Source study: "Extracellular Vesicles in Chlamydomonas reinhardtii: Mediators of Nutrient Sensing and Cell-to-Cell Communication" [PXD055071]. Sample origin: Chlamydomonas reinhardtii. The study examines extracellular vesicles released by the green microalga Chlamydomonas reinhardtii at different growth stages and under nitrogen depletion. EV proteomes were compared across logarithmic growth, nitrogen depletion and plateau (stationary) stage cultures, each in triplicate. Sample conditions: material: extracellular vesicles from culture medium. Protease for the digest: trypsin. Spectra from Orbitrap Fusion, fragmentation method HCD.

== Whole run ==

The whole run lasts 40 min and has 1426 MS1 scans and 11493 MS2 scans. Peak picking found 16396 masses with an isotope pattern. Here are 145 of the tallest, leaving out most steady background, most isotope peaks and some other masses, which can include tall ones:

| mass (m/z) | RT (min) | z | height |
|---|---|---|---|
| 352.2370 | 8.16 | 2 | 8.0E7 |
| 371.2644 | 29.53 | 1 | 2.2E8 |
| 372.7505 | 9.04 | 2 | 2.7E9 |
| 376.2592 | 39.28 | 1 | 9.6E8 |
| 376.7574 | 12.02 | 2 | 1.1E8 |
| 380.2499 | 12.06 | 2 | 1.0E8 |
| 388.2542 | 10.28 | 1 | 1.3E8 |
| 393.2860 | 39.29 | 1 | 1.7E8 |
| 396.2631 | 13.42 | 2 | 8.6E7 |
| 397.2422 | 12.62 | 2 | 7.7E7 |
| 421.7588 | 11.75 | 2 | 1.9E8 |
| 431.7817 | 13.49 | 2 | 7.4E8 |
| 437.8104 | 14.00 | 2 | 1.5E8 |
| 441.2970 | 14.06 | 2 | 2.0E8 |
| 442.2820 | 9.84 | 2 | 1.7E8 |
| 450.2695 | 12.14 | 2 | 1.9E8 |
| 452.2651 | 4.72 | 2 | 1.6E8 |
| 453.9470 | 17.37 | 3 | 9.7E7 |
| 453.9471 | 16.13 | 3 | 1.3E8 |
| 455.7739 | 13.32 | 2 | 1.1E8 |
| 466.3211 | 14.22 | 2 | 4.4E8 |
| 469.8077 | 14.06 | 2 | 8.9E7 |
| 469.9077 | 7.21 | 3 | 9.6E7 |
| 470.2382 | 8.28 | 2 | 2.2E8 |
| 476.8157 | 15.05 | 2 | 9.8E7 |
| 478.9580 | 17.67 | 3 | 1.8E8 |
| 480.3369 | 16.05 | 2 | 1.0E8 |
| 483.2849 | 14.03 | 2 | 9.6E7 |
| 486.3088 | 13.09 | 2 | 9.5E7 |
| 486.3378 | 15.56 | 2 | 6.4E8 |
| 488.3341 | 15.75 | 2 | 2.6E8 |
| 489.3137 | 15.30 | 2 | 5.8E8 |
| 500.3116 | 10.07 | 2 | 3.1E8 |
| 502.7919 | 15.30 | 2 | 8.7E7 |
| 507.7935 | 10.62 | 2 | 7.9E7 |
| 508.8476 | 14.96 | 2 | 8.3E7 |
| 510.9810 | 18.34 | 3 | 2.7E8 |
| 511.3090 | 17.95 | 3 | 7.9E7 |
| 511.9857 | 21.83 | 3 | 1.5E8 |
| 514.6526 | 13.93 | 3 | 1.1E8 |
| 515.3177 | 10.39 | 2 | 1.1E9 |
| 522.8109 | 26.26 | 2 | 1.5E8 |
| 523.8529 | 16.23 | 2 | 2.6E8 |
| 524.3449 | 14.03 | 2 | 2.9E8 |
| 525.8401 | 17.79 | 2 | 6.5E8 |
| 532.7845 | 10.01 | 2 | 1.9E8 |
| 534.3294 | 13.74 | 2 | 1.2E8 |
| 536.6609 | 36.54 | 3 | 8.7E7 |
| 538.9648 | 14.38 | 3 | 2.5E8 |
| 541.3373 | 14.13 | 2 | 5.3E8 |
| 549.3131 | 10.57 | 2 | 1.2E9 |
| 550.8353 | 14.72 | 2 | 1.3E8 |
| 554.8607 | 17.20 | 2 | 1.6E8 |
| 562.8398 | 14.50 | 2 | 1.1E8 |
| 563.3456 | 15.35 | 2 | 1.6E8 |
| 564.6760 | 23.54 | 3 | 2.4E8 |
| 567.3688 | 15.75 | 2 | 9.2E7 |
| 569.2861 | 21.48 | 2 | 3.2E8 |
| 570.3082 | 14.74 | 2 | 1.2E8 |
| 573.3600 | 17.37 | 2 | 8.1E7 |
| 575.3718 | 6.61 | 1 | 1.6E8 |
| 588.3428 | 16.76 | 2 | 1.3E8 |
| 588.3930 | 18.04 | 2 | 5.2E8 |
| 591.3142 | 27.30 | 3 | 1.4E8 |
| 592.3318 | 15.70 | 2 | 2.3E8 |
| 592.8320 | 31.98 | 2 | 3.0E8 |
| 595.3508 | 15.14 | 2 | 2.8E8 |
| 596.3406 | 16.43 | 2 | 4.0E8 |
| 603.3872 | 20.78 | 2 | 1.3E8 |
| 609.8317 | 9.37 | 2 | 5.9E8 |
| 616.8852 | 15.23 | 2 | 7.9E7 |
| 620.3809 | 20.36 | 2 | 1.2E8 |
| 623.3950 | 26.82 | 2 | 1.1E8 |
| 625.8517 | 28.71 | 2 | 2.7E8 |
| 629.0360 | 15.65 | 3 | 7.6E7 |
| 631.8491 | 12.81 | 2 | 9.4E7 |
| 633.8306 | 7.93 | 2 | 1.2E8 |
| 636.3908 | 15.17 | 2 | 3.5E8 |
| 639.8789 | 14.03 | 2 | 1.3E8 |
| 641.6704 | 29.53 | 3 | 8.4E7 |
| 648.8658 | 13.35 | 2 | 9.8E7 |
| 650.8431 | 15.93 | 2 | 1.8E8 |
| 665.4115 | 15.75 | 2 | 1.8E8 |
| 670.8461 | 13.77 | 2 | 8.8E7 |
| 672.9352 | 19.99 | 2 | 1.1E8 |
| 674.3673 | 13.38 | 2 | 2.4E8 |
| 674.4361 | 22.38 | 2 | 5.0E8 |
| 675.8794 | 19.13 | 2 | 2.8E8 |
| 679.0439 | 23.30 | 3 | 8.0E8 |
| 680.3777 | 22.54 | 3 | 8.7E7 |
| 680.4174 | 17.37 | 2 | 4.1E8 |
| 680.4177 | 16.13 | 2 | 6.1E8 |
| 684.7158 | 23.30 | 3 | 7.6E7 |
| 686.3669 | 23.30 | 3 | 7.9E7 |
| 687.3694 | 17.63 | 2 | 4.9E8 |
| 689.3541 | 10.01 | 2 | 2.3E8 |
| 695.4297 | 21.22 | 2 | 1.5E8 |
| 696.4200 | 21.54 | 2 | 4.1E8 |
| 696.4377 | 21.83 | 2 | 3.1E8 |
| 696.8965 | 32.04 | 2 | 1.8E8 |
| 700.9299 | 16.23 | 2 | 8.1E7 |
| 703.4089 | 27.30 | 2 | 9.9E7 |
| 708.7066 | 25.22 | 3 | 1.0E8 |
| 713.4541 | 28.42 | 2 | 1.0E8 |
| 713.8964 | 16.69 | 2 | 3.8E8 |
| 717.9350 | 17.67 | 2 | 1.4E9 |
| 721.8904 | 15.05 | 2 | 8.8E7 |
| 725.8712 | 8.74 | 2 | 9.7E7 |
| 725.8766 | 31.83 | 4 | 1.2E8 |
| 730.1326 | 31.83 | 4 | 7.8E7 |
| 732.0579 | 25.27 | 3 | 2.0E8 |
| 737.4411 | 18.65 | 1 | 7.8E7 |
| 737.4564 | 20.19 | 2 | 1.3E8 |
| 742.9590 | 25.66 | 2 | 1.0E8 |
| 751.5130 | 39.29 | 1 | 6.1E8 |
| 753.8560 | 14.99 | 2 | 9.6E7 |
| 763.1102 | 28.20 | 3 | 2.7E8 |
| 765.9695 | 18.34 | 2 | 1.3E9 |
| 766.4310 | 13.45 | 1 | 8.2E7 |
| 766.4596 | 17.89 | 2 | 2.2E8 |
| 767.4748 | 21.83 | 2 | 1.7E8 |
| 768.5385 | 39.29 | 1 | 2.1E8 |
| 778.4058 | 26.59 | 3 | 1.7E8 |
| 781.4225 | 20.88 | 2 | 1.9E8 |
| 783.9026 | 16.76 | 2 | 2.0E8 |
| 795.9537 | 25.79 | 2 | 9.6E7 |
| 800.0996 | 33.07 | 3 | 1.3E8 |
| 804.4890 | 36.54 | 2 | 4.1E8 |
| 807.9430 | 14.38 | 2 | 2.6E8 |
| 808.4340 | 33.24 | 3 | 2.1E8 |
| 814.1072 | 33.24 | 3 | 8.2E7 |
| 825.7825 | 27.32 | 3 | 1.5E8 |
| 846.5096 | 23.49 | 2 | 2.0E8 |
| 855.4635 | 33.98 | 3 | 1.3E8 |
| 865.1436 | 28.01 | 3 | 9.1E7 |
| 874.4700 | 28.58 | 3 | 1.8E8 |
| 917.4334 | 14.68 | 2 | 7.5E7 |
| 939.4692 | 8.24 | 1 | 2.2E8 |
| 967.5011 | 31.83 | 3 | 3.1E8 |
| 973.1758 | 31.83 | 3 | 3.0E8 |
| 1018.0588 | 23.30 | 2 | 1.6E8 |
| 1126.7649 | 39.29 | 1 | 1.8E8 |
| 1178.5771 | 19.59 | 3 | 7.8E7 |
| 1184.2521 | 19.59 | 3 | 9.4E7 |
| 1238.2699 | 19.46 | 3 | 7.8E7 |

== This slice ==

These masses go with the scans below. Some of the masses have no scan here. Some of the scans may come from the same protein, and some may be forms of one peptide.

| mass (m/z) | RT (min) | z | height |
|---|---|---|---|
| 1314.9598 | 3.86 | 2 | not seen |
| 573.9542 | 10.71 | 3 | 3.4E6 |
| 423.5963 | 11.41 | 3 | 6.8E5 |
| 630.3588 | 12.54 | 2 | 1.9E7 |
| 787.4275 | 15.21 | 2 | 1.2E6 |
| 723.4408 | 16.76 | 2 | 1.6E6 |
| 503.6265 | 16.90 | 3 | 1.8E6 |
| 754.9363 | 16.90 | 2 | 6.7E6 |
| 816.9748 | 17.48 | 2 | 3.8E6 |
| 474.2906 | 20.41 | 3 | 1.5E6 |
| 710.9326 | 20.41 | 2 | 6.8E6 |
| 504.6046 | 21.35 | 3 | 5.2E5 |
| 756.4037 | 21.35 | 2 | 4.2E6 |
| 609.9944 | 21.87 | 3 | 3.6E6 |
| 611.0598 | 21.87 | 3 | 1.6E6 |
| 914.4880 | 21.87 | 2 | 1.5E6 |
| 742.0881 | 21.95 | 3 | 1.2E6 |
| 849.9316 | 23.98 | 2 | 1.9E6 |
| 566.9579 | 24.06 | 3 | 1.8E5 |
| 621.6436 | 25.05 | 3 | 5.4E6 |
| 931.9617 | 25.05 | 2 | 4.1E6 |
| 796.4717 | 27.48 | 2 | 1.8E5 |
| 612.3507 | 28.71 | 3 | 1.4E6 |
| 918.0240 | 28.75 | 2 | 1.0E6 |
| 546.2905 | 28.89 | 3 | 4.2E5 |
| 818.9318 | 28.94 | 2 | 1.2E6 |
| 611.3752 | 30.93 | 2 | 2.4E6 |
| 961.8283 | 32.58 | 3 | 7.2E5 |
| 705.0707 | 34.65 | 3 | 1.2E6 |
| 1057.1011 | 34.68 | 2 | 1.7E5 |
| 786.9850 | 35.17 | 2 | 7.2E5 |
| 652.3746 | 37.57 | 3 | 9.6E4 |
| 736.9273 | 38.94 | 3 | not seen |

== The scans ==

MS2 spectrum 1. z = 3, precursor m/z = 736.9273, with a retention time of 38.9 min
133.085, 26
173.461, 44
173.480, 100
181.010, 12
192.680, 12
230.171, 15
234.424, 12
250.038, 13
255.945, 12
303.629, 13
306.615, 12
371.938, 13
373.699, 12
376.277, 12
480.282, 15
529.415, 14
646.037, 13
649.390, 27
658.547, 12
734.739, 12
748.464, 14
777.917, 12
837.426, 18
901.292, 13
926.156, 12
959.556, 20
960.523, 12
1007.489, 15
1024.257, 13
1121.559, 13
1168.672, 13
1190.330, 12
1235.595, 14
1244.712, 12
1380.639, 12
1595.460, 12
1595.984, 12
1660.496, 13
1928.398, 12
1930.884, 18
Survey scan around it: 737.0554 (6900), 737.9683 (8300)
Peptide matches: unknown

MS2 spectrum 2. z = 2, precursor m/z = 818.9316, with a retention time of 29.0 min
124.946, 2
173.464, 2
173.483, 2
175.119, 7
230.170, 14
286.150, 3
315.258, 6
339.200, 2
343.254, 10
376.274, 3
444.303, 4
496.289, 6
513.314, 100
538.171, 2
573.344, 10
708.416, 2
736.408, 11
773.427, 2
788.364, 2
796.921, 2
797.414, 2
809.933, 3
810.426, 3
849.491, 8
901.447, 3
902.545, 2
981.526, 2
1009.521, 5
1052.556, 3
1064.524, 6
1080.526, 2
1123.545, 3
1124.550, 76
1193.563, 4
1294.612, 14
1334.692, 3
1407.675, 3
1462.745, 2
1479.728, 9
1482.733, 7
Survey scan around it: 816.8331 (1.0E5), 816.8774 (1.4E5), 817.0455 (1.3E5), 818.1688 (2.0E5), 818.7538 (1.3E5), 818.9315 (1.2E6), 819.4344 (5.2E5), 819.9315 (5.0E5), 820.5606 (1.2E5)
Peptide matches:
#1 (tmt)-ITEYLC(cam)DPLQR (confidence 0.99)
Source protein: Beta-adaptin appendage C-terminal subdomain domain-containing protein (CHLRE_11g478156v5, A0A2K3D8H2)
What each peak is: 513.314: y4+, 1124.550: b7+, 230.170: intact tag, 1294.612: y10+, 736.408: b4+, 343.254: b1+, 573.344: b3+, 849.491: b5+, 175.119: y1+, 315.258: a1+, 496.289: y4-NH3+, 1064.524: y8+, 1009.521: b6+, 1193.563: y9+, 444.303: b2+, 810.426: prec-NH3++, 286.150: y2-NH3+, 809.933: prec-H2O++, 1334.692: b9+, 708.416: a4+, 339.200: internal-PLQ, 981.526: a6+, 1462.745: b10+

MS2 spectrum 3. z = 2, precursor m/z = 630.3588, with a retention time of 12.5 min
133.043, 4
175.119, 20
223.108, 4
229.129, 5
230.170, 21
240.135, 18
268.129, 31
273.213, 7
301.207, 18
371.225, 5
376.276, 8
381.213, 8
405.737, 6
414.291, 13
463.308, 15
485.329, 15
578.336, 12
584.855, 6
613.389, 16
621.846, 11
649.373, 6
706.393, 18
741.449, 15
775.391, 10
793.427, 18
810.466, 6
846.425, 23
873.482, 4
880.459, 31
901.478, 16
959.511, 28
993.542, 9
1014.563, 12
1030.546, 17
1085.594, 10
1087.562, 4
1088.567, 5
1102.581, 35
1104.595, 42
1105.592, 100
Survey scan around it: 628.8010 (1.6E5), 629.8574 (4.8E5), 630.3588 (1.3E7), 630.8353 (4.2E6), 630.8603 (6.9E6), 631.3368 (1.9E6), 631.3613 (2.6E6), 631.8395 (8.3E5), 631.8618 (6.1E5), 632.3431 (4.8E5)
Peptide matches:
#1 (tmt)-ALAQQC(cam)LAR (confidence 0.99)
Source protein: Uncharacterized protein (CHLRE_18g748297v5, A0A2K3CNH2)
What each peak is: 959.511: y8+, 846.425: y7+, 230.170: intact tag, 175.119: y1+, 301.207: b1+, 901.478: b6+, 613.389: b4+, 741.449: b5+, 485.329: b3+, 414.291: b2+, 1014.563: b7+, 621.846: prec-NH3++, 1085.594: b8+, 775.391: y6+, 273.213: a1+, 229.129: y2-NH3+, 133.043: imm C(cam), 873.482: a6+

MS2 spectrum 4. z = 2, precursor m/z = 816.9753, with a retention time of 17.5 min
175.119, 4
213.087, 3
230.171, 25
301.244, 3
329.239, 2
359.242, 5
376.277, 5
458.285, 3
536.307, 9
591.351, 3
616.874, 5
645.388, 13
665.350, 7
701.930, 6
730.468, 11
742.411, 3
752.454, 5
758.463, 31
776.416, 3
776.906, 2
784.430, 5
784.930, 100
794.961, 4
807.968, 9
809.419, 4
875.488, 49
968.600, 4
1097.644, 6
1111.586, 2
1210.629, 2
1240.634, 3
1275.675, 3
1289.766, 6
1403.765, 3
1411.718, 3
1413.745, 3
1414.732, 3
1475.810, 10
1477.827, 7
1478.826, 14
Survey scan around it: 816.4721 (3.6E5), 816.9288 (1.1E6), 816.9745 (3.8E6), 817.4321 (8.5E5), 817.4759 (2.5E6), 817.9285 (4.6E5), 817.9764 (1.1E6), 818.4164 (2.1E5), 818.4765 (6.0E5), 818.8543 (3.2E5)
Peptide matches:
#1 (ac)-STIGK(tmt)PIEC(cam)K(tmt) (confidence 0.99)
Source protein: S-(hydroxymethyl)glutathione dehydrogenase (CHLRE_12g543350v5, A0A2K3D6Q9)
What each peak is: 875.488: y5+, 758.463: b5+, 230.171: intact tag, 645.388: y7++, 730.468: a5+, 807.968: prec-H2O++, 536.307: y2+, 665.350: y3+, 701.930: y8++, 1289.766: y7+, 1097.644: b8+, 752.454: y9++, 376.277: y1+, 616.874: y6++, 968.600: b7+, 213.087: b2-H2O+

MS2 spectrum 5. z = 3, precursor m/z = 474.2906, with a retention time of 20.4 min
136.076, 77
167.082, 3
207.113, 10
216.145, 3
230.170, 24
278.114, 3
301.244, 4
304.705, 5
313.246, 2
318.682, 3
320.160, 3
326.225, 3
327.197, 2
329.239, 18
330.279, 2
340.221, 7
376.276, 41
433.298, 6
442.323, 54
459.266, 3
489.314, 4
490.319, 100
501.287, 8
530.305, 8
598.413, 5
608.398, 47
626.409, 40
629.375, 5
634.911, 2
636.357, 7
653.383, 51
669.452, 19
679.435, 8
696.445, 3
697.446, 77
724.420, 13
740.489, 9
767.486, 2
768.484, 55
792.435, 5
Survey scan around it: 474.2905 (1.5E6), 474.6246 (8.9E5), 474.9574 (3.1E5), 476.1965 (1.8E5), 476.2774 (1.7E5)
Peptide matches:
#1 (tmt)-VLPSAAYNK(tmt) (confidence 0.99)
Source protein: Uncharacterized protein (CHLRE_18g748297v5, A0A2K3CNH2)
What each peak is: 490.319: y2+, 697.446: b5+, 136.076: imm Y, 768.484: b6+, 442.323: b2+, 653.383: y3+, 608.398: b4-H2O+, 376.276: y1+, 626.409: b4+, 230.170: intact tag, 669.452: a5+, 329.239: b1+, 724.420: y4+, 740.489: a6+, 679.435: b5-H2O+, 636.357: y3-NH3+, 598.413: a4+, 301.244: a1+, 278.114: internal-YN, 318.682: y3-NH3++, 327.197: y3++

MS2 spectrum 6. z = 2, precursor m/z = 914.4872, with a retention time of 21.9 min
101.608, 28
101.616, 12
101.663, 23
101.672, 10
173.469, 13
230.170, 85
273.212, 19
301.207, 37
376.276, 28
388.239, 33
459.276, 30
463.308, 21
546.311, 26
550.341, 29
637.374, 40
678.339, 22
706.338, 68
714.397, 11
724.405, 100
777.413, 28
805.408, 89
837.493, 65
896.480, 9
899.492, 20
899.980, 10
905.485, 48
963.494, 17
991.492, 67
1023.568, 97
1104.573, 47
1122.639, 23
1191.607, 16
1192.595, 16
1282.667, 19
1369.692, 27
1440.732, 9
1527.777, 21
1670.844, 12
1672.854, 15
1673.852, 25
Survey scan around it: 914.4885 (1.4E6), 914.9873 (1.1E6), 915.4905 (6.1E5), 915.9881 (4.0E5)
Peptide matches:
#1 (tmt)-ASASC(cam)VWLSSSSK(tmt) (confidence 0.99)
Source protein: Uncharacterized protein (CHLRE_16g680250v5, A0A2K3CV38)
What each peak is: 724.405: y5+, 1023.568: y7+, 805.408: b6+, 230.170: intact tag, 706.338: b5+, 991.492: b7+, 837.493: y6+, 905.485: prec-H2O++, 1104.573: b8+, 637.374: y4+, 301.207: b1+, 388.239: b2+, 459.276: b3+, 550.341: y3+, 376.276: y1+, 777.413: a6+, 1369.692: y10+, 546.311: b4+, 1122.639: y8+, 463.308: y2+, 1527.777: y12+, 1282.667: y9+, 273.212: a1+, 963.494: a7+, 1191.607: b9+, 1440.732: y11+

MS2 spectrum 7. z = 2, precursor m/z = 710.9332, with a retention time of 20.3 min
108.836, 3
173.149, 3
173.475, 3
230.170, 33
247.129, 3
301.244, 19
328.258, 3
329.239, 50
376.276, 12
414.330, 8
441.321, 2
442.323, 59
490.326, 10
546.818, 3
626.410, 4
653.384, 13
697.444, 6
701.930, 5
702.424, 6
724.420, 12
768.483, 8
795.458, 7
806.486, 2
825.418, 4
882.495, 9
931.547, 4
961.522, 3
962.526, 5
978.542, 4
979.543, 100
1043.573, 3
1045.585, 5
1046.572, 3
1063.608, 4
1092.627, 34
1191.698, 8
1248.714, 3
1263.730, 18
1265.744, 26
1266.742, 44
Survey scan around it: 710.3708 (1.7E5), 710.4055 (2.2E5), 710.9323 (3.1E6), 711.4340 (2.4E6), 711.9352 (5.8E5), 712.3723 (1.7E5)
The same neutral mass as scan 5, at another charge and at about the same time. Shared peaks include that scan's b1+, b2+, b4+, b5+, b6+, y1+, y3+ and y4+.
Peptide matches:
#1 (tmt)-VLPSAAYNK(tmt) (confidence 0.99)
Source protein: Uncharacterized protein (CHLRE_18g748297v5, A0A2K3CNH2)
What each peak is: 979.543: y7+, 442.323: b2+, 329.239: b1+, 1092.627: y8+, 230.170: intact tag, 301.244: a1+, 653.384: y3+, 724.420: y4+, 376.276: y1+, 882.495: y6+, 768.483: b6+, 414.330: a2+, 795.458: y5+, 697.444: b5+, 702.424: prec-NH3++, 701.930: prec-H2O++, 1045.585: b8+, 931.547: b7+, 626.410: b4+, 546.818: y8++

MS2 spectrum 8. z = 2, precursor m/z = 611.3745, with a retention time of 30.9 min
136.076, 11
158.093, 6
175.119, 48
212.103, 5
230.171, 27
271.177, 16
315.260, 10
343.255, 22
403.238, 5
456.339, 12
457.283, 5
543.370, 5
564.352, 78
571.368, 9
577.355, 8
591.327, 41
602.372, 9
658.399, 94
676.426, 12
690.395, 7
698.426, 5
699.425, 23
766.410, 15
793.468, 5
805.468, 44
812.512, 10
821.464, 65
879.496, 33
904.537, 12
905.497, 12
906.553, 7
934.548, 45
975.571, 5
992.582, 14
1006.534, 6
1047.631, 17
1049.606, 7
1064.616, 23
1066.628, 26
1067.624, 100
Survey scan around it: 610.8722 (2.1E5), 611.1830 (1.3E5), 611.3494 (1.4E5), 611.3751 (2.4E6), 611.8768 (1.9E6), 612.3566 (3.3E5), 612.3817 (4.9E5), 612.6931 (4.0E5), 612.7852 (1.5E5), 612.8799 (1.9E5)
Peptide matches:
#1 (tmt)-LLSDYILR (confidence 0.98)
Source protein: Uncharacterized protein (CHLRE_18g748297v5, A0A2K3CNH2)
What each peak is: 658.399: b4+, 564.352: y4+, 821.464: b5+, 175.119: y1+, 934.548: b6+, 879.496: y7+, 230.171: intact tag, 343.255: b1+, 1047.631: b7+, 271.177: y2-NH3+, 766.410: y6+, 456.339: b2+, 136.076: imm Y, 315.260: a1+, 602.372: prec-H2O++, 906.553: a6+, 158.093: y1-NH3+, 543.370: b3+, 793.468: a5+

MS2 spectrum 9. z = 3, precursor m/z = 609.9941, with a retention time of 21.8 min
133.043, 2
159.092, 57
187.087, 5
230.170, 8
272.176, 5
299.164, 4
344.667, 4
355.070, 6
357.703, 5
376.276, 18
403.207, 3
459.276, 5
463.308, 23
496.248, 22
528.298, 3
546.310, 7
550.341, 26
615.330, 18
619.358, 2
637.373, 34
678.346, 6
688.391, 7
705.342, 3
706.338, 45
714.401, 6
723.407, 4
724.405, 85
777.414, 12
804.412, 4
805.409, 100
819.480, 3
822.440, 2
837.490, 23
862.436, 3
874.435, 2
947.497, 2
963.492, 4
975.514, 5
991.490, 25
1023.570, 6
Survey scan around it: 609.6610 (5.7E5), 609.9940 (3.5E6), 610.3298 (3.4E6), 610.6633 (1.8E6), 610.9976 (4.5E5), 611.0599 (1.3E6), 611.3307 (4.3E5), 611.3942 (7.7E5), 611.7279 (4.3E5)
The same neutral mass as scan 6, at another charge and at about the same time. Shared peaks include scan 6's b7+, y1+, y2+, y3+, y4+, y5+, y6+ and y7+.
Peptide matches:
#1 (tmt)-ASASC(cam)VWLSSSSK(tmt) (confidence 0.99)
Source protein: Uncharacterized protein (CHLRE_16g680250v5, A0A2K3CV38)
What each peak is: 805.409: b6+, 724.405: y5+, 159.092: imm W, 706.338: b5+, 637.373: y4+, 550.341: y3+, 991.490: b7+, 463.308: y2+, 837.490: y6+, 376.276: y1+, 777.414: a6+, 230.170: intact tag, 546.310: b4+, 1023.570: y7+, 678.346: a5+, 459.276: b3+, 963.492: a7+, 819.480: y6-H2O+, 528.298: b4-H2O+, 619.358: y4-H2O+, 133.043: imm C(cam)

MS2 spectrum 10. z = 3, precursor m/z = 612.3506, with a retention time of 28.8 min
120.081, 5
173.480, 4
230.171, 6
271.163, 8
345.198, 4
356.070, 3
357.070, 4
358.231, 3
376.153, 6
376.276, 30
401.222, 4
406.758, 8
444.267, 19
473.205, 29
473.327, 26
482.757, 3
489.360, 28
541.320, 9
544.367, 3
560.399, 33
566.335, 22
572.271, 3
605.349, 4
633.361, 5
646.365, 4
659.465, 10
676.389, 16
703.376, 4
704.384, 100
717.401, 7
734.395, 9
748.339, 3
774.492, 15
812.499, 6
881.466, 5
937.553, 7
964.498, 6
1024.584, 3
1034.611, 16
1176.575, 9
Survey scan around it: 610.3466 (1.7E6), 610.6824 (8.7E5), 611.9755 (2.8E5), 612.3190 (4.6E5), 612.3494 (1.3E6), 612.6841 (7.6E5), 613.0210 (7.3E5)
Peptide matches:
#1 (tmt)-DVPYPPYDVAIK(tmt) (confidence 0.99)
Source protein: alpha-mannosidase (CHLRE_10g437950v5, A0A2K3DAA6)
What each peak is: 704.384: b4+, 560.399: y3+, 376.276: y1+, 473.205: internal-PPYD, 489.360: y2+, 566.335: y8++, 444.267: b2+, 676.389: a4+, 1034.611: y7+, 774.492: y5+, 659.465: y4+, 541.320: b3+, 1176.575: b8+, 937.553: y6+, 230.171: intact tag, 376.153: internal-PYD, 345.198: b1+, 572.271: internal-PPYDV

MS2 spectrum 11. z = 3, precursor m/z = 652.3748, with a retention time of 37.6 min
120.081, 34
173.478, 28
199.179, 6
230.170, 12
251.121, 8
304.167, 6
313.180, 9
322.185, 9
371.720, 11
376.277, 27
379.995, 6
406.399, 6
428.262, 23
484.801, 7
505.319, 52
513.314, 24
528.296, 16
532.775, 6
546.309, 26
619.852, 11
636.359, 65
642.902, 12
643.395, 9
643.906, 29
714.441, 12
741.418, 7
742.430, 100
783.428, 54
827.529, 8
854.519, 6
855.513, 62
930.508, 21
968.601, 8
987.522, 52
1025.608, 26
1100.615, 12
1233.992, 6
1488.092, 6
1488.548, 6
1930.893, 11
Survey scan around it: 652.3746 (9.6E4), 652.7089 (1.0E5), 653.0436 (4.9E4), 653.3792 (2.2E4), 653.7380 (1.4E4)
Peptide matches:
#1 (tmt)-GATSPVLLGFFMEK(tmt) (confidence 0.99)
Source protein: Protein disulfide-isomerase (PDI, O48949)
What each peak is: 742.430: b6+, 636.359: y3+, 855.513: b7+, 783.428: y4+, 505.319: y2+, 987.522: y6+, 120.081: imm F, 376.277: y1+, 1025.608: b9+, 546.309: b4+, 930.508: y5+, 528.296: b4-H2O+, 1100.615: y7+, 230.170: intact tag, 968.601: b8+

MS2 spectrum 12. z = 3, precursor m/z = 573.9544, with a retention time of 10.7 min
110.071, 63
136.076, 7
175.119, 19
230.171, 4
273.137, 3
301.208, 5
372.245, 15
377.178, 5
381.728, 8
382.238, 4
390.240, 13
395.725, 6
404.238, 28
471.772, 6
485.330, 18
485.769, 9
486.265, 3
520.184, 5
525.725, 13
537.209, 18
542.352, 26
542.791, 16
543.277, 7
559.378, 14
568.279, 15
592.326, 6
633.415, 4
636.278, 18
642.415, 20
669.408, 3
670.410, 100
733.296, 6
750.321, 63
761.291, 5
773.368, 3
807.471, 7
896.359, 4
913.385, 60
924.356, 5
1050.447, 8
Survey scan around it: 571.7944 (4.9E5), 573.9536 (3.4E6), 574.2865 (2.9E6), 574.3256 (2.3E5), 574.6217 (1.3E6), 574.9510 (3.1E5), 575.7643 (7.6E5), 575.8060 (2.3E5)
Peptide matches:
#1 (tmt)-AAIGQHYNVC(cam)SDR (confidence 0.99)
Source protein: NAD-dependent epimerase/dehydratase domain-containing protein (CHLRE_10g440050v5, A8IIK4)
What each peak is: 670.410: b5+, 750.321: y6+, 110.071: imm H, 913.385: y7+, 404.238: b6++, 542.352: b4+, 642.415: a5+, 175.119: y1+, 636.278: y5+, 485.330: b3+, 537.209: y4+, 542.791: b8++, 568.279: prec-NH3+++, 372.245: b2+, 525.725: y8++, 485.769: b7++, 1050.447: y8+, 807.471: b6+, 136.076: imm Y, 592.326: b9++, 395.725: b6-NH3++, 733.296: y6-NH3+, 377.178: y3+, 520.184: y4-NH3+, 301.208: b1+, 230.171: intact tag, 896.359: y7-NH3+, 773.368: b12++

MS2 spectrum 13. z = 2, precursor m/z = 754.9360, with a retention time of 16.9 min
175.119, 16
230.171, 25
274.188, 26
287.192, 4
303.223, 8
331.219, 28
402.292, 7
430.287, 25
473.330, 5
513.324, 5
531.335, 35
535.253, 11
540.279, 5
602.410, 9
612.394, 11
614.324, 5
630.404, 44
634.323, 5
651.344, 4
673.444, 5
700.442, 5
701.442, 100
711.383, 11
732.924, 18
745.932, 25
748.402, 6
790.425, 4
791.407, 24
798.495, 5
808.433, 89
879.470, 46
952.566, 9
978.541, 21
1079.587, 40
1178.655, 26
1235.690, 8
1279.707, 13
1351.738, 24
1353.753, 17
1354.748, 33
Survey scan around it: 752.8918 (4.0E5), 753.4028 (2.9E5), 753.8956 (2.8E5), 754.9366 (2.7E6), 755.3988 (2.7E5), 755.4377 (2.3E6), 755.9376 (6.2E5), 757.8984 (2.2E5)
Peptide matches:
#1 (tmt)-TVTVAPPGPGEVR (confidence 0.99)
Source protein: S-(hydroxymethyl)glutathione dehydrogenase (CHLRE_12g543350v5, A0A2K3D6Q9)
What each peak is: 701.442: b5+, 808.433: y8+, 879.470: y9+, 630.404: b4+, 1079.587: y11+, 531.335: b3+, 331.219: b1+, 1178.655: y12+, 274.188: y2+, 230.171: intact tag, 430.287: b2+, 745.932: prec-H2O++, 791.407: y8-NH3+, 978.541: y10+, 175.119: y1+, 612.394: b4-H2O+, 711.383: y7+, 535.253: internal-PPGPGE, 952.566: b8+, 602.410: a4+, 1235.690: b11+, 303.223: a1+, 402.292: a2+, 614.324: y6+, 540.279: y5-NH3+, 798.495: b6+, 673.444: a5+, 513.324: b3-H2O+, 790.425: y8-H2O+

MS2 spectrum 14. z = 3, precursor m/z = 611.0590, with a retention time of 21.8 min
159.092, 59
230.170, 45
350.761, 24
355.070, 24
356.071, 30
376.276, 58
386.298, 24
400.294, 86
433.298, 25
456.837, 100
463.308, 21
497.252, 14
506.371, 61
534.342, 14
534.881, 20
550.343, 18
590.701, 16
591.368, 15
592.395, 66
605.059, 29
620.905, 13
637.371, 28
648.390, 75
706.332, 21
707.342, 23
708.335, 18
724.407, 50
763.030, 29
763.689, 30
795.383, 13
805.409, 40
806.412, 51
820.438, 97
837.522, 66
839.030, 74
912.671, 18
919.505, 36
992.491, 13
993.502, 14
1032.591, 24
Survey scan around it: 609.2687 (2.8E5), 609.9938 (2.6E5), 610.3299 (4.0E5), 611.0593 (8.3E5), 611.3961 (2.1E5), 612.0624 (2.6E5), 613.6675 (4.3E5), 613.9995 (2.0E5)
Peptide matches:
#1 (tmt)-K(tmt)LVLVGDGGTGK(tmt) (confidence 0.99)
Source protein: GTP-binding nuclear protein (CHLRE_03g191050v5, A8IRX5)
What each peak is: 456.837: b4++, 820.438: y7+, 400.294: b3++, 648.390: y5+, 592.395: b7++, 506.371: b5++, 376.276: y1+, 230.170: intact tag, 919.505: y8+, 605.059: prec-H2O+++, 433.298: y2+, 1032.591: y9+, 350.761: b2++, 534.881: b6++, 912.671: b4+, 591.368: y4+, 534.342: y3+, 620.905: b8++

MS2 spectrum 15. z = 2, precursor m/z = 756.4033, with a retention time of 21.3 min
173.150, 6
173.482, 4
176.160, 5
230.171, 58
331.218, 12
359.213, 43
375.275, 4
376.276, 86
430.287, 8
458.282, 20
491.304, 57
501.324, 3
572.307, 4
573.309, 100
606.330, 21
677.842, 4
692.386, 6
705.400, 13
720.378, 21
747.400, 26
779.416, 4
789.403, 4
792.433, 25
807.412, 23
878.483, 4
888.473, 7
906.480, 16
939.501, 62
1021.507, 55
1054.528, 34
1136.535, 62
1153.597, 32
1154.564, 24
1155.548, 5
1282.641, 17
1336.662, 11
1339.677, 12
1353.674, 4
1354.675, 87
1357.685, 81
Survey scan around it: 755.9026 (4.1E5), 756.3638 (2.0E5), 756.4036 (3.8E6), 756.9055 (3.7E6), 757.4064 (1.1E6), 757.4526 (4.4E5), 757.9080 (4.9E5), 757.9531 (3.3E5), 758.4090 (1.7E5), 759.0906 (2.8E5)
Peptide matches:
#1 (tmt)-EVDFSVDDK(tmt) (confidence 0.99)
Source protein: NAD-dependent epimerase/dehydratase domain-containing protein (CHLRE_10g440050v5, A8IIK4)
What each peak is: 573.309: b3+, 376.276: y1+, 1136.535: b8+, 939.501: y6+, 230.171: intact tag, 491.304: y2+, 1021.507: b7+, 359.213: b1+, 1054.528: y7+, 1153.597: y8+, 747.400: prec-H2O++, 792.433: y5+, 807.412: b5+, 720.378: b4+, 606.330: y3+, 458.282: b2+, 906.480: b6+, 705.400: y4+, 331.218: a1+, 430.287: a2+, 888.473: b6-H2O+, 692.386: a4+, 878.483: a6+, 789.403: b5-H2O+, 779.416: a5+

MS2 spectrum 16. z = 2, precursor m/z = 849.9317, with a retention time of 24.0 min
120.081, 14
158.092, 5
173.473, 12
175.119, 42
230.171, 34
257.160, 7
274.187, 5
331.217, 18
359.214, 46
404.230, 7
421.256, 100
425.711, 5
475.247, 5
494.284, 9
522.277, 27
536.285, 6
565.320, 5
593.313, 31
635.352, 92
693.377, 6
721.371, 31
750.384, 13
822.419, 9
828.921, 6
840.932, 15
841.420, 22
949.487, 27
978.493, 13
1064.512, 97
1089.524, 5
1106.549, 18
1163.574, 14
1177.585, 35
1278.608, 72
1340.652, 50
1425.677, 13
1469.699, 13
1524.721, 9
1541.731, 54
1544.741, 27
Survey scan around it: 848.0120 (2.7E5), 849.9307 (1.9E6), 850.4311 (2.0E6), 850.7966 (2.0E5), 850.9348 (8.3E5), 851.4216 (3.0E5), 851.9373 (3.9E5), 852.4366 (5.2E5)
Peptide matches:
#1 (tmt)-EYAQEVDVDFVR (confidence 0.99)
Source protein: Beta-adaptin appendage C-terminal subdomain domain-containing protein (CHLRE_11g478156v5, A0A2K3D8H2)
What each peak is: 421.256: y3+, 1064.512: b7+, 635.352: y5+, 1278.608: b9+, 1340.652: y11+, 359.214: b1+, 175.119: y1+, 1177.585: y10+, 230.171: intact tag, 593.313: b3+, 721.371: b4+, 949.487: b6+, 522.277: b2+, 841.420: prec-NH3++, 331.217: a1+, 1106.549: y9+, 840.932: prec-H2O++, 1163.574: b8+, 120.081: imm F, 750.384: y6+, 1425.677: b10+, 978.493: y8+, 494.284: a2+, 257.160: y2-NH3+, 404.230: y3-NH3+, 536.285: y4+, 693.377: a4+, 1089.524: y9-NH3+, 158.092: y1-NH3+, 274.187: y2+, 565.320: a3+

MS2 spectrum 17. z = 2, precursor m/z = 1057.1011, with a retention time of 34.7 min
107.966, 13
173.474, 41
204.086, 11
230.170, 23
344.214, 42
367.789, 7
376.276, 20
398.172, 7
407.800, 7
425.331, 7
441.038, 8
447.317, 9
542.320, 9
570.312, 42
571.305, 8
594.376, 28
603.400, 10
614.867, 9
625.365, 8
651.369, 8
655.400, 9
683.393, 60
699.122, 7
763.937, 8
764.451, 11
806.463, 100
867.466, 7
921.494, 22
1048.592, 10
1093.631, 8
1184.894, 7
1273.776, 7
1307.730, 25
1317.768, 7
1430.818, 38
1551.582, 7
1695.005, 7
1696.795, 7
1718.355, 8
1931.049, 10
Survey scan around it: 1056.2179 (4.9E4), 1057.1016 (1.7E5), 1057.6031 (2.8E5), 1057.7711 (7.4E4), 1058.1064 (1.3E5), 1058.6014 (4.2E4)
Peptide matches:
#1 (tmt)-NPELPSLLVDPDFAK(tmt) (confidence 0.99)
Source protein: 6-phosphogluconate dehydrogenase, decarboxylating (CHLRE_12g526800v5, A8J5F7)
What each peak is: 806.463: y5+, 683.393: b4+, 344.214: b1+, 570.312: b3+, 1430.818: y11+, 594.376: y3+, 1307.730: b10+, 230.170: intact tag, 921.494: y6+, 376.276: y1+, 1048.592: prec-NH3++, 447.317: y2+, 542.320: a3+, 614.867: y9-H2O++, 655.400: a4+, 763.937: y12-NH3++, 1093.631: b8+, 867.466: b6+

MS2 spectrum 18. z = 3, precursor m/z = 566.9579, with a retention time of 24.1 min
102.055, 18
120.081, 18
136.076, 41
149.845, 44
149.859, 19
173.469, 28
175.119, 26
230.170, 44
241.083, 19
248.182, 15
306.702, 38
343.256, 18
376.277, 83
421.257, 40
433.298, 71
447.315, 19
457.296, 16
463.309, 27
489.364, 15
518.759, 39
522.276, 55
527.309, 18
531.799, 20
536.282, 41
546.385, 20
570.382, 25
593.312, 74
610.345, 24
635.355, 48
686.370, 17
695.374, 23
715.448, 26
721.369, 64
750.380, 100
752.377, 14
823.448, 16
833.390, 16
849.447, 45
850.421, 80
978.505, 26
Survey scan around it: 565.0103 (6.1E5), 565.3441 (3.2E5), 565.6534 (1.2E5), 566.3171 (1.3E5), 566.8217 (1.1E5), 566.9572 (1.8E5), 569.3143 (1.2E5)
The same neutral mass as scan 16, at another charge and at about the same time. The peaks in common include scan 16's b2+, b3+, b4+, y1+, y3+, y4+, y5+ and y6+.
Peptide matches:
#1 (tmt)-EYAQEVDVDFVR (confidence 0.99)
Source protein: Beta-adaptin appendage C-terminal subdomain domain-containing protein (CHLRE_11g478156v5, A0A2K3D8H2)
What each peak is: 750.380: y6+, 850.421: b5+, 593.312: b3+, 721.369: b4+, 522.276: b2+, 635.355: y5+, 849.447: y7+, 230.170: intact tag, 536.282: y4+, 136.076: imm Y, 421.257: y3+, 175.119: y1+, 120.081: imm F, 102.055: imm E, 833.390: b5-NH3+

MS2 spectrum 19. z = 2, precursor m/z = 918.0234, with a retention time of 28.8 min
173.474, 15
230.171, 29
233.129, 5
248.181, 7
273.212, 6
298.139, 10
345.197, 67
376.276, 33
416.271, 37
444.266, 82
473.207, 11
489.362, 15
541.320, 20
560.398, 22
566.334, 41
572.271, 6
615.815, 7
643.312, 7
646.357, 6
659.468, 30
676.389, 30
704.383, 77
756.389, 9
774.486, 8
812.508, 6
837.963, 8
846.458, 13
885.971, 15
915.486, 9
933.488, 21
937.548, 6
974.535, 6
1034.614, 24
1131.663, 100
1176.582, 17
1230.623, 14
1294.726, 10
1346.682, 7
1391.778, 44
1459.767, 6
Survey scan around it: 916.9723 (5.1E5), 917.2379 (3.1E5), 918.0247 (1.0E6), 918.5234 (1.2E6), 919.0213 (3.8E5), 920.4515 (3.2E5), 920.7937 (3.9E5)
Same neutral mass as scan 10, in a different charge state and at about the same time. Shared peaks include scan 10's y1+, y2+, y3+, y4+, y5+, y6+, y7+ and y8++.
Peptide matches:
#1 (tmt)-DVPYPPYDVAIK(tmt) (confidence 0.99)
Source protein: alpha-mannosidase (CHLRE_10g437950v5, A0A2K3DAA6)
What each peak is: 1131.663: y8+, 444.266: b2+, 704.383: b4+, 345.197: b1+, 1391.778: y10+, 566.334: y8++, 416.271: a2+, 376.276: y1+, 676.389: a4+, 659.468: y4+, 230.171: intact tag, 1034.614: y7+, 560.398: y3+, 541.320: b3+, 1176.582: b8+, 489.362: y2+, 473.207: internal-PPYD, 1294.726: y9+, 774.486: y5+, 1346.682: b10+, 643.312: internal-PPYDVA, 1459.767: b11+, 572.271: internal-PPYDV, 937.548: y6+

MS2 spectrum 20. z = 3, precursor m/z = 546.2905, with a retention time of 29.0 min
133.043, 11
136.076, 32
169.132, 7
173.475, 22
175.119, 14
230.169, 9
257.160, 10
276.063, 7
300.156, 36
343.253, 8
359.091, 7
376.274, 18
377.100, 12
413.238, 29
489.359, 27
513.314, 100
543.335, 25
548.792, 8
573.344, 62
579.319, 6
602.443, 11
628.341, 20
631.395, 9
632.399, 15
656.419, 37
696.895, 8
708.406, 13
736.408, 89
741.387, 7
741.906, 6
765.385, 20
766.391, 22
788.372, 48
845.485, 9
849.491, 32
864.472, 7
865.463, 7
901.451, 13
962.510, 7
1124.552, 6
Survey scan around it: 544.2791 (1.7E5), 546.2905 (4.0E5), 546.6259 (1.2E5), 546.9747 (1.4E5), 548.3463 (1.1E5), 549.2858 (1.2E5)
Same neutral mass as scan 2, at another charge and at about the same time. Shared peaks include that scan's b1+, b3+, b4+, b5+, b7+, y1+ and y4+.
Peptide matches:
#1 (tmt)-ITEYLC(cam)DPLQR (confidence 0.99)
Source protein: Beta-adaptin appendage C-terminal subdomain domain-containing protein (CHLRE_11g478156v5, A0A2K3D8H2)
What each peak is: 513.314: y4+, 736.408: b4+, 573.344: b3+, 788.372: y6+, 136.076: imm Y, 849.491: b5+, 628.341: y5+, 175.119: y1+, 901.451: y7+, 133.043: imm C(cam), 257.160: y4++, 230.169: intact tag, 343.253: b1+, 276.063: internal-C(cam)D, 1124.552: b7+

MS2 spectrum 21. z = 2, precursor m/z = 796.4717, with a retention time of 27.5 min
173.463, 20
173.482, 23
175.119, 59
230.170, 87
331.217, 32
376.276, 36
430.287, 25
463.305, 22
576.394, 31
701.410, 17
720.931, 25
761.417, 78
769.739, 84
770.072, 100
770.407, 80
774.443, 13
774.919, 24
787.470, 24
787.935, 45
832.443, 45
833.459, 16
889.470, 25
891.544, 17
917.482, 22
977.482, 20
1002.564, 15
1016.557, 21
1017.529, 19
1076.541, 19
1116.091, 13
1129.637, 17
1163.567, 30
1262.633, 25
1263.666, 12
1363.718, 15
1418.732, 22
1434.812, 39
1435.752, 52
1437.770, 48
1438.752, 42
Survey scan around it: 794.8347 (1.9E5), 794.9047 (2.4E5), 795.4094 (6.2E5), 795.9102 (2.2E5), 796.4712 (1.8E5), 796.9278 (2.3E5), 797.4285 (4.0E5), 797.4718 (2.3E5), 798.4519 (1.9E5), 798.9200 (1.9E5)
Peptide matches:
#1 (tmt)-AGETLSEVLSK(tmt) (confidence 0.99)
Source protein: LysM domain-containing protein (CHLRE_09g393765v5, A8J094)
What each peak is: 230.170: intact tag, 376.276: y1+, 576.394: y3+, 787.470: prec-H2O++, 917.482: b7+, 463.305: y2+, 1016.557: b8+, 701.410: b5+, 1129.637: b9+, 891.544: y6+

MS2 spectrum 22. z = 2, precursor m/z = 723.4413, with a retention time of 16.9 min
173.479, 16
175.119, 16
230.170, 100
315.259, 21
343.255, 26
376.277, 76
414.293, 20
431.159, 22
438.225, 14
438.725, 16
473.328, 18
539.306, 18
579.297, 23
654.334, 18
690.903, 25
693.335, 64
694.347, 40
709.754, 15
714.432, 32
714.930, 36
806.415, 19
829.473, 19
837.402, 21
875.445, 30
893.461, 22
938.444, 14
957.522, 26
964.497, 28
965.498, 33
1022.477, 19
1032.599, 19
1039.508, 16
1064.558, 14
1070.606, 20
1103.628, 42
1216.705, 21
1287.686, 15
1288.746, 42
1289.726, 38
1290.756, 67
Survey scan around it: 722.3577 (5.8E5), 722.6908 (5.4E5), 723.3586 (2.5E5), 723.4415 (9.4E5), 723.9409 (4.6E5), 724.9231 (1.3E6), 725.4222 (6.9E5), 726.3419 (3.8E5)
Peptide matches:
#1 (tmt)-IATNAEQIK(tmt) (confidence 0.99)
Source protein: TmcB/TmcC TPR repeats domain-containing protein (CHLRE_01g004124v5, A0A2K3E4X8)
What each peak is: 230.170: intact tag, 376.277: y1+, 1103.628: y8+, 714.930: prec-NH3++, 714.432: prec-H2O++, 957.522: b7+, 343.255: b1+, 315.259: a1+, 414.293: b2+, 1070.606: b8+, 1032.599: y7+

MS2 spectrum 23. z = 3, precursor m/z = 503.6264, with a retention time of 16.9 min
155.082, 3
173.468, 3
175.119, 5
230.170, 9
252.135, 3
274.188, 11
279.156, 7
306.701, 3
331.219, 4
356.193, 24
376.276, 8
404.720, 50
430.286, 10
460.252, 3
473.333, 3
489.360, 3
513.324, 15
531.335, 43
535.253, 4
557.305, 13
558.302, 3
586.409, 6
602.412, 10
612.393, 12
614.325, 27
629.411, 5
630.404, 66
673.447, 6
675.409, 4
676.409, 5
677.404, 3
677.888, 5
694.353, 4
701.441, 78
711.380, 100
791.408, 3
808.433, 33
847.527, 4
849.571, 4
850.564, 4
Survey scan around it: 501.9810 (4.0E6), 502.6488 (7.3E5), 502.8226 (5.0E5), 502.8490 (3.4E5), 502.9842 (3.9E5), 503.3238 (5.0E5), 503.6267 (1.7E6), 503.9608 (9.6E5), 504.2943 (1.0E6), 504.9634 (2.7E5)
The same neutral mass as scan 13, in a different charge state and at about the same time. Recurring here: that scan's b3+, b4+, b5+, y1+, y2+, y6+, y7+ and y8+.
Peptide matches:
#1 (tmt)-TVTVAPPGPGEVR (confidence 0.99)
Source protein: S-(hydroxymethyl)glutathione dehydrogenase (CHLRE_12g543350v5, A0A2K3D6Q9)
What each peak is: 711.380: y7+, 701.441: b5+, 630.404: b4+, 404.720: y8++, 531.335: b3+, 808.433: y8+, 614.325: y6+, 356.193: y7++, 513.324: b3-H2O+, 557.305: y5+, 612.393: b4-H2O+, 274.188: y2+, 430.286: b2+, 602.412: a4+, 230.170: intact tag, 279.156: y5++, 673.447: a5+, 175.119: y1+, 331.219: b1+, 535.253: internal-PPGPGE, 694.353: y7-NH3+, 791.408: y8-NH3+, 155.082: internal-PG, 460.252: y4+, 252.135: internal-PPG

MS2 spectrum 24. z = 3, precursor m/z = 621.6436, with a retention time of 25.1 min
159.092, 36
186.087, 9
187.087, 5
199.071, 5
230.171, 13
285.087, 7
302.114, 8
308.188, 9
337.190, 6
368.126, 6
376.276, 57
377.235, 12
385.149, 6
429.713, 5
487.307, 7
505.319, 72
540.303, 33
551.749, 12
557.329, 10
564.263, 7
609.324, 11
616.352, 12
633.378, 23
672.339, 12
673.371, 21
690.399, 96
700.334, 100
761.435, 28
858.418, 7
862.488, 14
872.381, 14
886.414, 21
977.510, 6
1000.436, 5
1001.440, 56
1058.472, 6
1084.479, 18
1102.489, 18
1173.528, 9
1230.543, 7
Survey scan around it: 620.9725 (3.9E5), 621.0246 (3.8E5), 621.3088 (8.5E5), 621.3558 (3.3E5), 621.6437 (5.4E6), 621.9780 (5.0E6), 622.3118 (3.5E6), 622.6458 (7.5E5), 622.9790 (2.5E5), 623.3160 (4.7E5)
Peptide matches:
#1 (tmt)-FYC(cam)WDTAGQEK(tmt) (confidence 0.99)
Source protein: GTP-binding nuclear protein (CHLRE_03g191050v5, A8IRX5)
What each peak is: 700.334: b3+, 690.399: y4+, 505.319: y2+, 376.276: y1+, 1001.440: b5+, 159.092: imm W, 540.303: b2+, 761.435: y5+, 633.378: y3+, 886.414: b4+, 673.371: y4-NH3+, 1084.479: b6-H2O+, 1102.489: b6+, 862.488: y6+, 230.171: intact tag, 377.235: b1+, 672.339: a3+, 616.352: y3-NH3+, 308.188: y3-H2O++, 1173.528: b7+, 186.087: internal-GQ, 302.114: internal-WD, 487.307: y2-H2O+, 1230.543: b8+, 858.418: a4+, 977.510: y7+, 337.190: y4-NH3++

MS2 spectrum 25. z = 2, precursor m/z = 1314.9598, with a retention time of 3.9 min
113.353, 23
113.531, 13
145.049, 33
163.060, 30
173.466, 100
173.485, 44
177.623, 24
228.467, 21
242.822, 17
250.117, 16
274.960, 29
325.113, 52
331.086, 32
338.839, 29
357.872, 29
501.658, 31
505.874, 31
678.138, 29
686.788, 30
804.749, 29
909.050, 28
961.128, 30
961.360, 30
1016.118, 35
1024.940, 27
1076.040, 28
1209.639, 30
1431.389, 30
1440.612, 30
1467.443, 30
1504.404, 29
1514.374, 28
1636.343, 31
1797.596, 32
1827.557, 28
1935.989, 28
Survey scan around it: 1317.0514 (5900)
Peptide matches: no reliable match

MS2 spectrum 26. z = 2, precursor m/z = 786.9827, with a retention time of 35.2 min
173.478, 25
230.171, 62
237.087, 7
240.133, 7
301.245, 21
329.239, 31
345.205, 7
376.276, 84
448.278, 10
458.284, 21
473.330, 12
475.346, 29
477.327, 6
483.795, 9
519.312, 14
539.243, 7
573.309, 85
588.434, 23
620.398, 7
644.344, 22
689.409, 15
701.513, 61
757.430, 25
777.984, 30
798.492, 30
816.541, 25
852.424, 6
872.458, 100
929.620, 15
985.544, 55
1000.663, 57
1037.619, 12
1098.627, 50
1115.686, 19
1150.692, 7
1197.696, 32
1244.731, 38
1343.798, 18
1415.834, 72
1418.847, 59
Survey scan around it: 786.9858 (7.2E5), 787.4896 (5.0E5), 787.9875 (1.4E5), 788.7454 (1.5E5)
Peptide matches:
#1 (tmt)-VEDALDLLVK(tmt) (confidence 0.99)
Source protein: Protein kinase domain-containing protein (CHLRE_10g431950v5, A0A2K3D9X3)
What each peak is: 872.458: b6+, 573.309: b3+, 376.276: y1+, 230.171: intact tag, 701.513: y4+, 1000.663: y7+, 985.544: b7+, 1098.627: b8+, 1244.731: y9+, 1197.696: b9+, 329.239: b1+, 777.984: prec-H2O++, 475.346: y2+, 816.541: y5+, 757.430: b5+, 588.434: y3+, 644.344: b4+, 301.245: a1+, 458.284: b2+, 1115.686: y8+, 929.620: y6+

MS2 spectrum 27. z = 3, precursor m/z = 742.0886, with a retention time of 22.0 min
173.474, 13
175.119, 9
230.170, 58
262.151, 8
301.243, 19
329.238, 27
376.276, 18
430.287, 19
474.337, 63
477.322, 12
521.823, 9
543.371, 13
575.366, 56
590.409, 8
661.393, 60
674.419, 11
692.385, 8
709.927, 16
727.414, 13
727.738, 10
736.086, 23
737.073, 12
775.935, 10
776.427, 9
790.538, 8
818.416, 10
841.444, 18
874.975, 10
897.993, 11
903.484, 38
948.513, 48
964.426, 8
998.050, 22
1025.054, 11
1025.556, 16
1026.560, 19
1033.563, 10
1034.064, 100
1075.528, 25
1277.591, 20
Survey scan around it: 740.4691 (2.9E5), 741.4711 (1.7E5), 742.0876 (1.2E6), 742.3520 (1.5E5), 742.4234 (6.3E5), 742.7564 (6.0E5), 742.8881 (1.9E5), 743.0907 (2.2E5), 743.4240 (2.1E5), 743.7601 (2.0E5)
Peptide matches:
#1 (tmt)-VTIMNDGDSDK(tmt)LTK(tmt) (confidence 0.99)
Source protein: NAD-dependent epimerase/dehydratase domain-containing protein (CHLRE_10g440050v5, A8IIK4)
What each peak is: 474.337: y4++, 661.393: y8++, 230.170: intact tag, 575.366: y6++, 948.513: y13++, 903.484: b6+, 329.238: b1+, 1075.528: b8+, 736.086: prec-H2O+++, 1277.591: b10+, 430.287: b2+, 301.243: a1+, 376.276: y1+, 841.444: y11++, 543.371: b3+, 477.322: y2+, 674.419: b4+, 897.993: y12++, 775.935: y10++, 590.409: y3+

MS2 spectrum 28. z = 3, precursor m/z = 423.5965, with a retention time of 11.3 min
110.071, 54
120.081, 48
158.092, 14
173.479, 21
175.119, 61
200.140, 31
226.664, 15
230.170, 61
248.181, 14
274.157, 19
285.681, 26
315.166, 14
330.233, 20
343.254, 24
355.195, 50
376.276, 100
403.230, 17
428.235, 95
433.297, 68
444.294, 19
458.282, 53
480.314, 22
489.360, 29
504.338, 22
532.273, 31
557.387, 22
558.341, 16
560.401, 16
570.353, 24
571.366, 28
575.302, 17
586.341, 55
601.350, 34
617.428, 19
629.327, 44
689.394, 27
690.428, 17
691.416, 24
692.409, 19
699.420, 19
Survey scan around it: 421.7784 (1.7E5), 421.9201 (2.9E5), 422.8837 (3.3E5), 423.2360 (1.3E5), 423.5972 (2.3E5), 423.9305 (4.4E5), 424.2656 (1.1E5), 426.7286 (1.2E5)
Peptide matches:
#1 (tmt)-LHNDAIK(tmt) (confidence 0.80)
#2 (tmt)-EVQLHGK(tmt) (confidence 0.10)
Source protein: FAD-binding domain-containing protein (CHLRE_16g690431v5, A8JAG1), if the peptide is right
What each peak is under the best match: 376.276: y1+, 230.170: intact tag, 110.071: imm H, 355.195: b4++, 489.360: y2+, 343.254: b1+, 480.314: b2+, 560.401: y3+

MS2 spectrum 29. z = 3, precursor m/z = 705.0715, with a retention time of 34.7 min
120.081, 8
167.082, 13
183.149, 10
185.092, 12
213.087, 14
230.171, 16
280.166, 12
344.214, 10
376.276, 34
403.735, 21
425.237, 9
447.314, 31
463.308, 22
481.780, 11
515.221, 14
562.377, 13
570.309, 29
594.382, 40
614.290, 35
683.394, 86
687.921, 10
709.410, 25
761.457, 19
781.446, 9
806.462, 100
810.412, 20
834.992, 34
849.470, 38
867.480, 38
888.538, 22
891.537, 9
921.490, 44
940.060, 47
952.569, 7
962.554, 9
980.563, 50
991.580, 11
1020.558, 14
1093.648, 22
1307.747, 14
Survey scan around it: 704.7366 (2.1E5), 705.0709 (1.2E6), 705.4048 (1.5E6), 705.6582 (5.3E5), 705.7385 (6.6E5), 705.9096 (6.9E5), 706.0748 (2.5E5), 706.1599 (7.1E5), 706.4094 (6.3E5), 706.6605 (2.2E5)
The same neutral mass as scan 17, in a different charge state and at about the same time. Recurring here: scan 17's b6+, b8+, b10+, y1+, y2+, y3+, y5+ and y6+.
Peptide matches:
#1 (tmt)-NPELPSLLVDPDFAK(tmt) (confidence 0.99)
Source protein: 6-phosphogluconate dehydrogenase, decarboxylating (CHLRE_12g526800v5, A8J5F7)
What each peak is: 806.462: y5+, 683.394: b4+, 980.563: b7+, 921.490: y6+, 594.382: y3+, 849.470: b6-H2O+, 867.480: b6+, 376.276: y1+, 447.314: y2+, 570.309: b3+, 709.410: y4+, 1093.648: b8+, 403.735: y5++, 230.171: intact tag, 1020.558: y7+, 1307.747: b10+, 213.087: internal-DP, 167.082: internal-PS-H2O, 185.092: internal-PS, 344.214: b1+, 425.237: internal-LVDP, 962.554: b7-H2O+, 120.081: imm F, 952.569: a7+

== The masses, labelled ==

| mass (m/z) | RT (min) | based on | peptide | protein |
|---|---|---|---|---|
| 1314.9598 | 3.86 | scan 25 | no label | - |
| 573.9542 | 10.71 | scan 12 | (tmt)-AAIGQHYNVC(cam)SDR | NAD-dependent epimerase/dehydratase domain-containing protein (A8IIK4) |
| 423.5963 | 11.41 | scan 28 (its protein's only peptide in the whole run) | (tmt)-LHNDAIK(tmt) (uncertain) | FAD-binding domain-containing protein (A8JAG1), if the peptide is right (rests on one peptide) |
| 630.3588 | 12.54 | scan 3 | (tmt)-ALAQQC(cam)LAR | Uncharacterized protein (A0A2K3CNH2) |
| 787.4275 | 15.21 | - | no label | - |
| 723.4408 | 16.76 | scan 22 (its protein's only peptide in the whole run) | (tmt)-IATNAEQIK(tmt) | TmcB/TmcC TPR repeats domain-containing protein (A0A2K3E4X8) (rests on one peptide) |
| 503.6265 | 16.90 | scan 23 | (tmt)-TVTVAPPGPGEVR | S-(hydroxymethyl)glutathione dehydrogenase (A0A2K3D6Q9) |
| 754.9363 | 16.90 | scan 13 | (tmt)-TVTVAPPGPGEVR | S-(hydroxymethyl)glutathione dehydrogenase (A0A2K3D6Q9) |
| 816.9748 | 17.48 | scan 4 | (ac)-STIGK(tmt)PIEC(cam)K(tmt) | S-(hydroxymethyl)glutathione dehydrogenase (A0A2K3D6Q9) |
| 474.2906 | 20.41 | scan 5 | (tmt)-VLPSAAYNK(tmt) | Uncharacterized protein (A0A2K3CNH2) |
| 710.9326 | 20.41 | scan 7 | (tmt)-VLPSAAYNK(tmt) | Uncharacterized protein (A0A2K3CNH2) |
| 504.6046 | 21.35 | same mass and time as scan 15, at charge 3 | (tmt)-EVDFSVDDK(tmt) | NAD-dependent epimerase/dehydratase domain-containing protein (A8IIK4) |
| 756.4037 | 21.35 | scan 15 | (tmt)-EVDFSVDDK(tmt) | NAD-dependent epimerase/dehydratase domain-containing protein (A8IIK4) |
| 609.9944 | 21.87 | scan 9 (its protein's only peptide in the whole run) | (tmt)-ASASC(cam)VWLSSSSK(tmt) | Uncharacterized protein (A0A2K3CV38) (rests on one peptide) |
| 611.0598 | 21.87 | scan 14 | (tmt)-K(tmt)LVLVGDGGTGK(tmt) | GTP-binding nuclear protein (A8IRX5) |
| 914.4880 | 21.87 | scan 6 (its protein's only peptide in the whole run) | (tmt)-ASASC(cam)VWLSSSSK(tmt) | Uncharacterized protein (A0A2K3CV38) (rests on one peptide) |
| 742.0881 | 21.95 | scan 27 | (tmt)-VTIMNDGDSDK(tmt)LTK(tmt) | NAD-dependent epimerase/dehydratase domain-containing protein (A8IIK4) |
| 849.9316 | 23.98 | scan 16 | (tmt)-EYAQEVDVDFVR | Beta-adaptin appendage C-terminal subdomain domain-containing protein (A0A2K3D8H2) |
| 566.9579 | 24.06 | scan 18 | (tmt)-EYAQEVDVDFVR | Beta-adaptin appendage C-terminal subdomain domain-containing protein (A0A2K3D8H2) |
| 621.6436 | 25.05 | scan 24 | (tmt)-FYC(cam)WDTAGQEK(tmt) | GTP-binding nuclear protein (A8IRX5) |
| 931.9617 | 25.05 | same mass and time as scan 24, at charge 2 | (tmt)-FYC(cam)WDTAGQEK(tmt) | GTP-binding nuclear protein (A8IRX5) |
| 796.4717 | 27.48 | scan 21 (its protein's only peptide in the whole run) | (tmt)-AGETLSEVLSK(tmt) | LysM domain-containing protein (A8J094) (rests on one peptide) |
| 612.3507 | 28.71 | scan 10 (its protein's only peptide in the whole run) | (tmt)-DVPYPPYDVAIK(tmt) | alpha-mannosidase (A0A2K3DAA6) (rests on one peptide) |
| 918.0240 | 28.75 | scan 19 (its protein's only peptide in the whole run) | (tmt)-DVPYPPYDVAIK(tmt) | alpha-mannosidase (A0A2K3DAA6) (rests on one peptide) |
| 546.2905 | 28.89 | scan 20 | (tmt)-ITEYLC(cam)DPLQR | Beta-adaptin appendage C-terminal subdomain domain-containing protein (A0A2K3D8H2) |
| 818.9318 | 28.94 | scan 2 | (tmt)-ITEYLC(cam)DPLQR | Beta-adaptin appendage C-terminal subdomain domain-containing protein (A0A2K3D8H2) |
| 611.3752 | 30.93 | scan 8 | (tmt)-LLSDYILR | Uncharacterized protein (A0A2K3CNH2) |
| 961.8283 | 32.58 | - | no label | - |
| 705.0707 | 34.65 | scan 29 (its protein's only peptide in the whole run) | (tmt)-NPELPSLLVDPDFAK(tmt) | 6-phosphogluconate dehydrogenase, decarboxylating (A8J5F7) (rests on one peptide) |
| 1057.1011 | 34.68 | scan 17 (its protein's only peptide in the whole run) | (tmt)-NPELPSLLVDPDFAK(tmt) | 6-phosphogluconate dehydrogenase, decarboxylating (A8J5F7) (rests on one peptide) |
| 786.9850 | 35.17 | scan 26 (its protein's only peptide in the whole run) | (tmt)-VEDALDLLVK(tmt) | Protein kinase domain-containing protein (A0A2K3D9X3) (rests on one peptide) |
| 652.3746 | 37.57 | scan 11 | (tmt)-GATSPVLLGFFMEK(tmt) | PDI |
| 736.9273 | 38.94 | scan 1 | no label | - |

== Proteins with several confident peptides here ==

- Scans 2, 16, 18 and 20: 2 peptides of Beta-adaptin appendage C-terminal subdomain domain-containing protein (CHLRE_11g478156v5, A0A2K3D8H2). These scans cover residues 118-128 and 258-269 of its 859 residues.
- Scans 3, 5, 7 and 8: 3 peptides of Uncharacterized protein (CHLRE_18g748297v5, A0A2K3CNH2). These scans cover residues 139-147, 216-224 and 302-309 of its 535 residues.
- Scans 4, 13 and 23: 2 peptides of S-(hydroxymethyl)glutathione dehydrogenase (CHLRE_12g543350v5, A0A2K3D6Q9). These scans cover residues 2-11 and 26-38 of its 382 residues.
- Scans 12, 15 and 27: 3 peptides of NAD-dependent epimerase/dehydratase domain-containing protein (CHLRE_10g440050v5, A8IIK4). These scans cover residues 61-74, 240-252 and 338-346 of its 439 residues.
- Scans 14 and 24: 2 peptides of GTP-binding nuclear protein (CHLRE_03g191050v5, A8IRX5). These scans cover residues 16-27 and 65-75 of its 223 residues.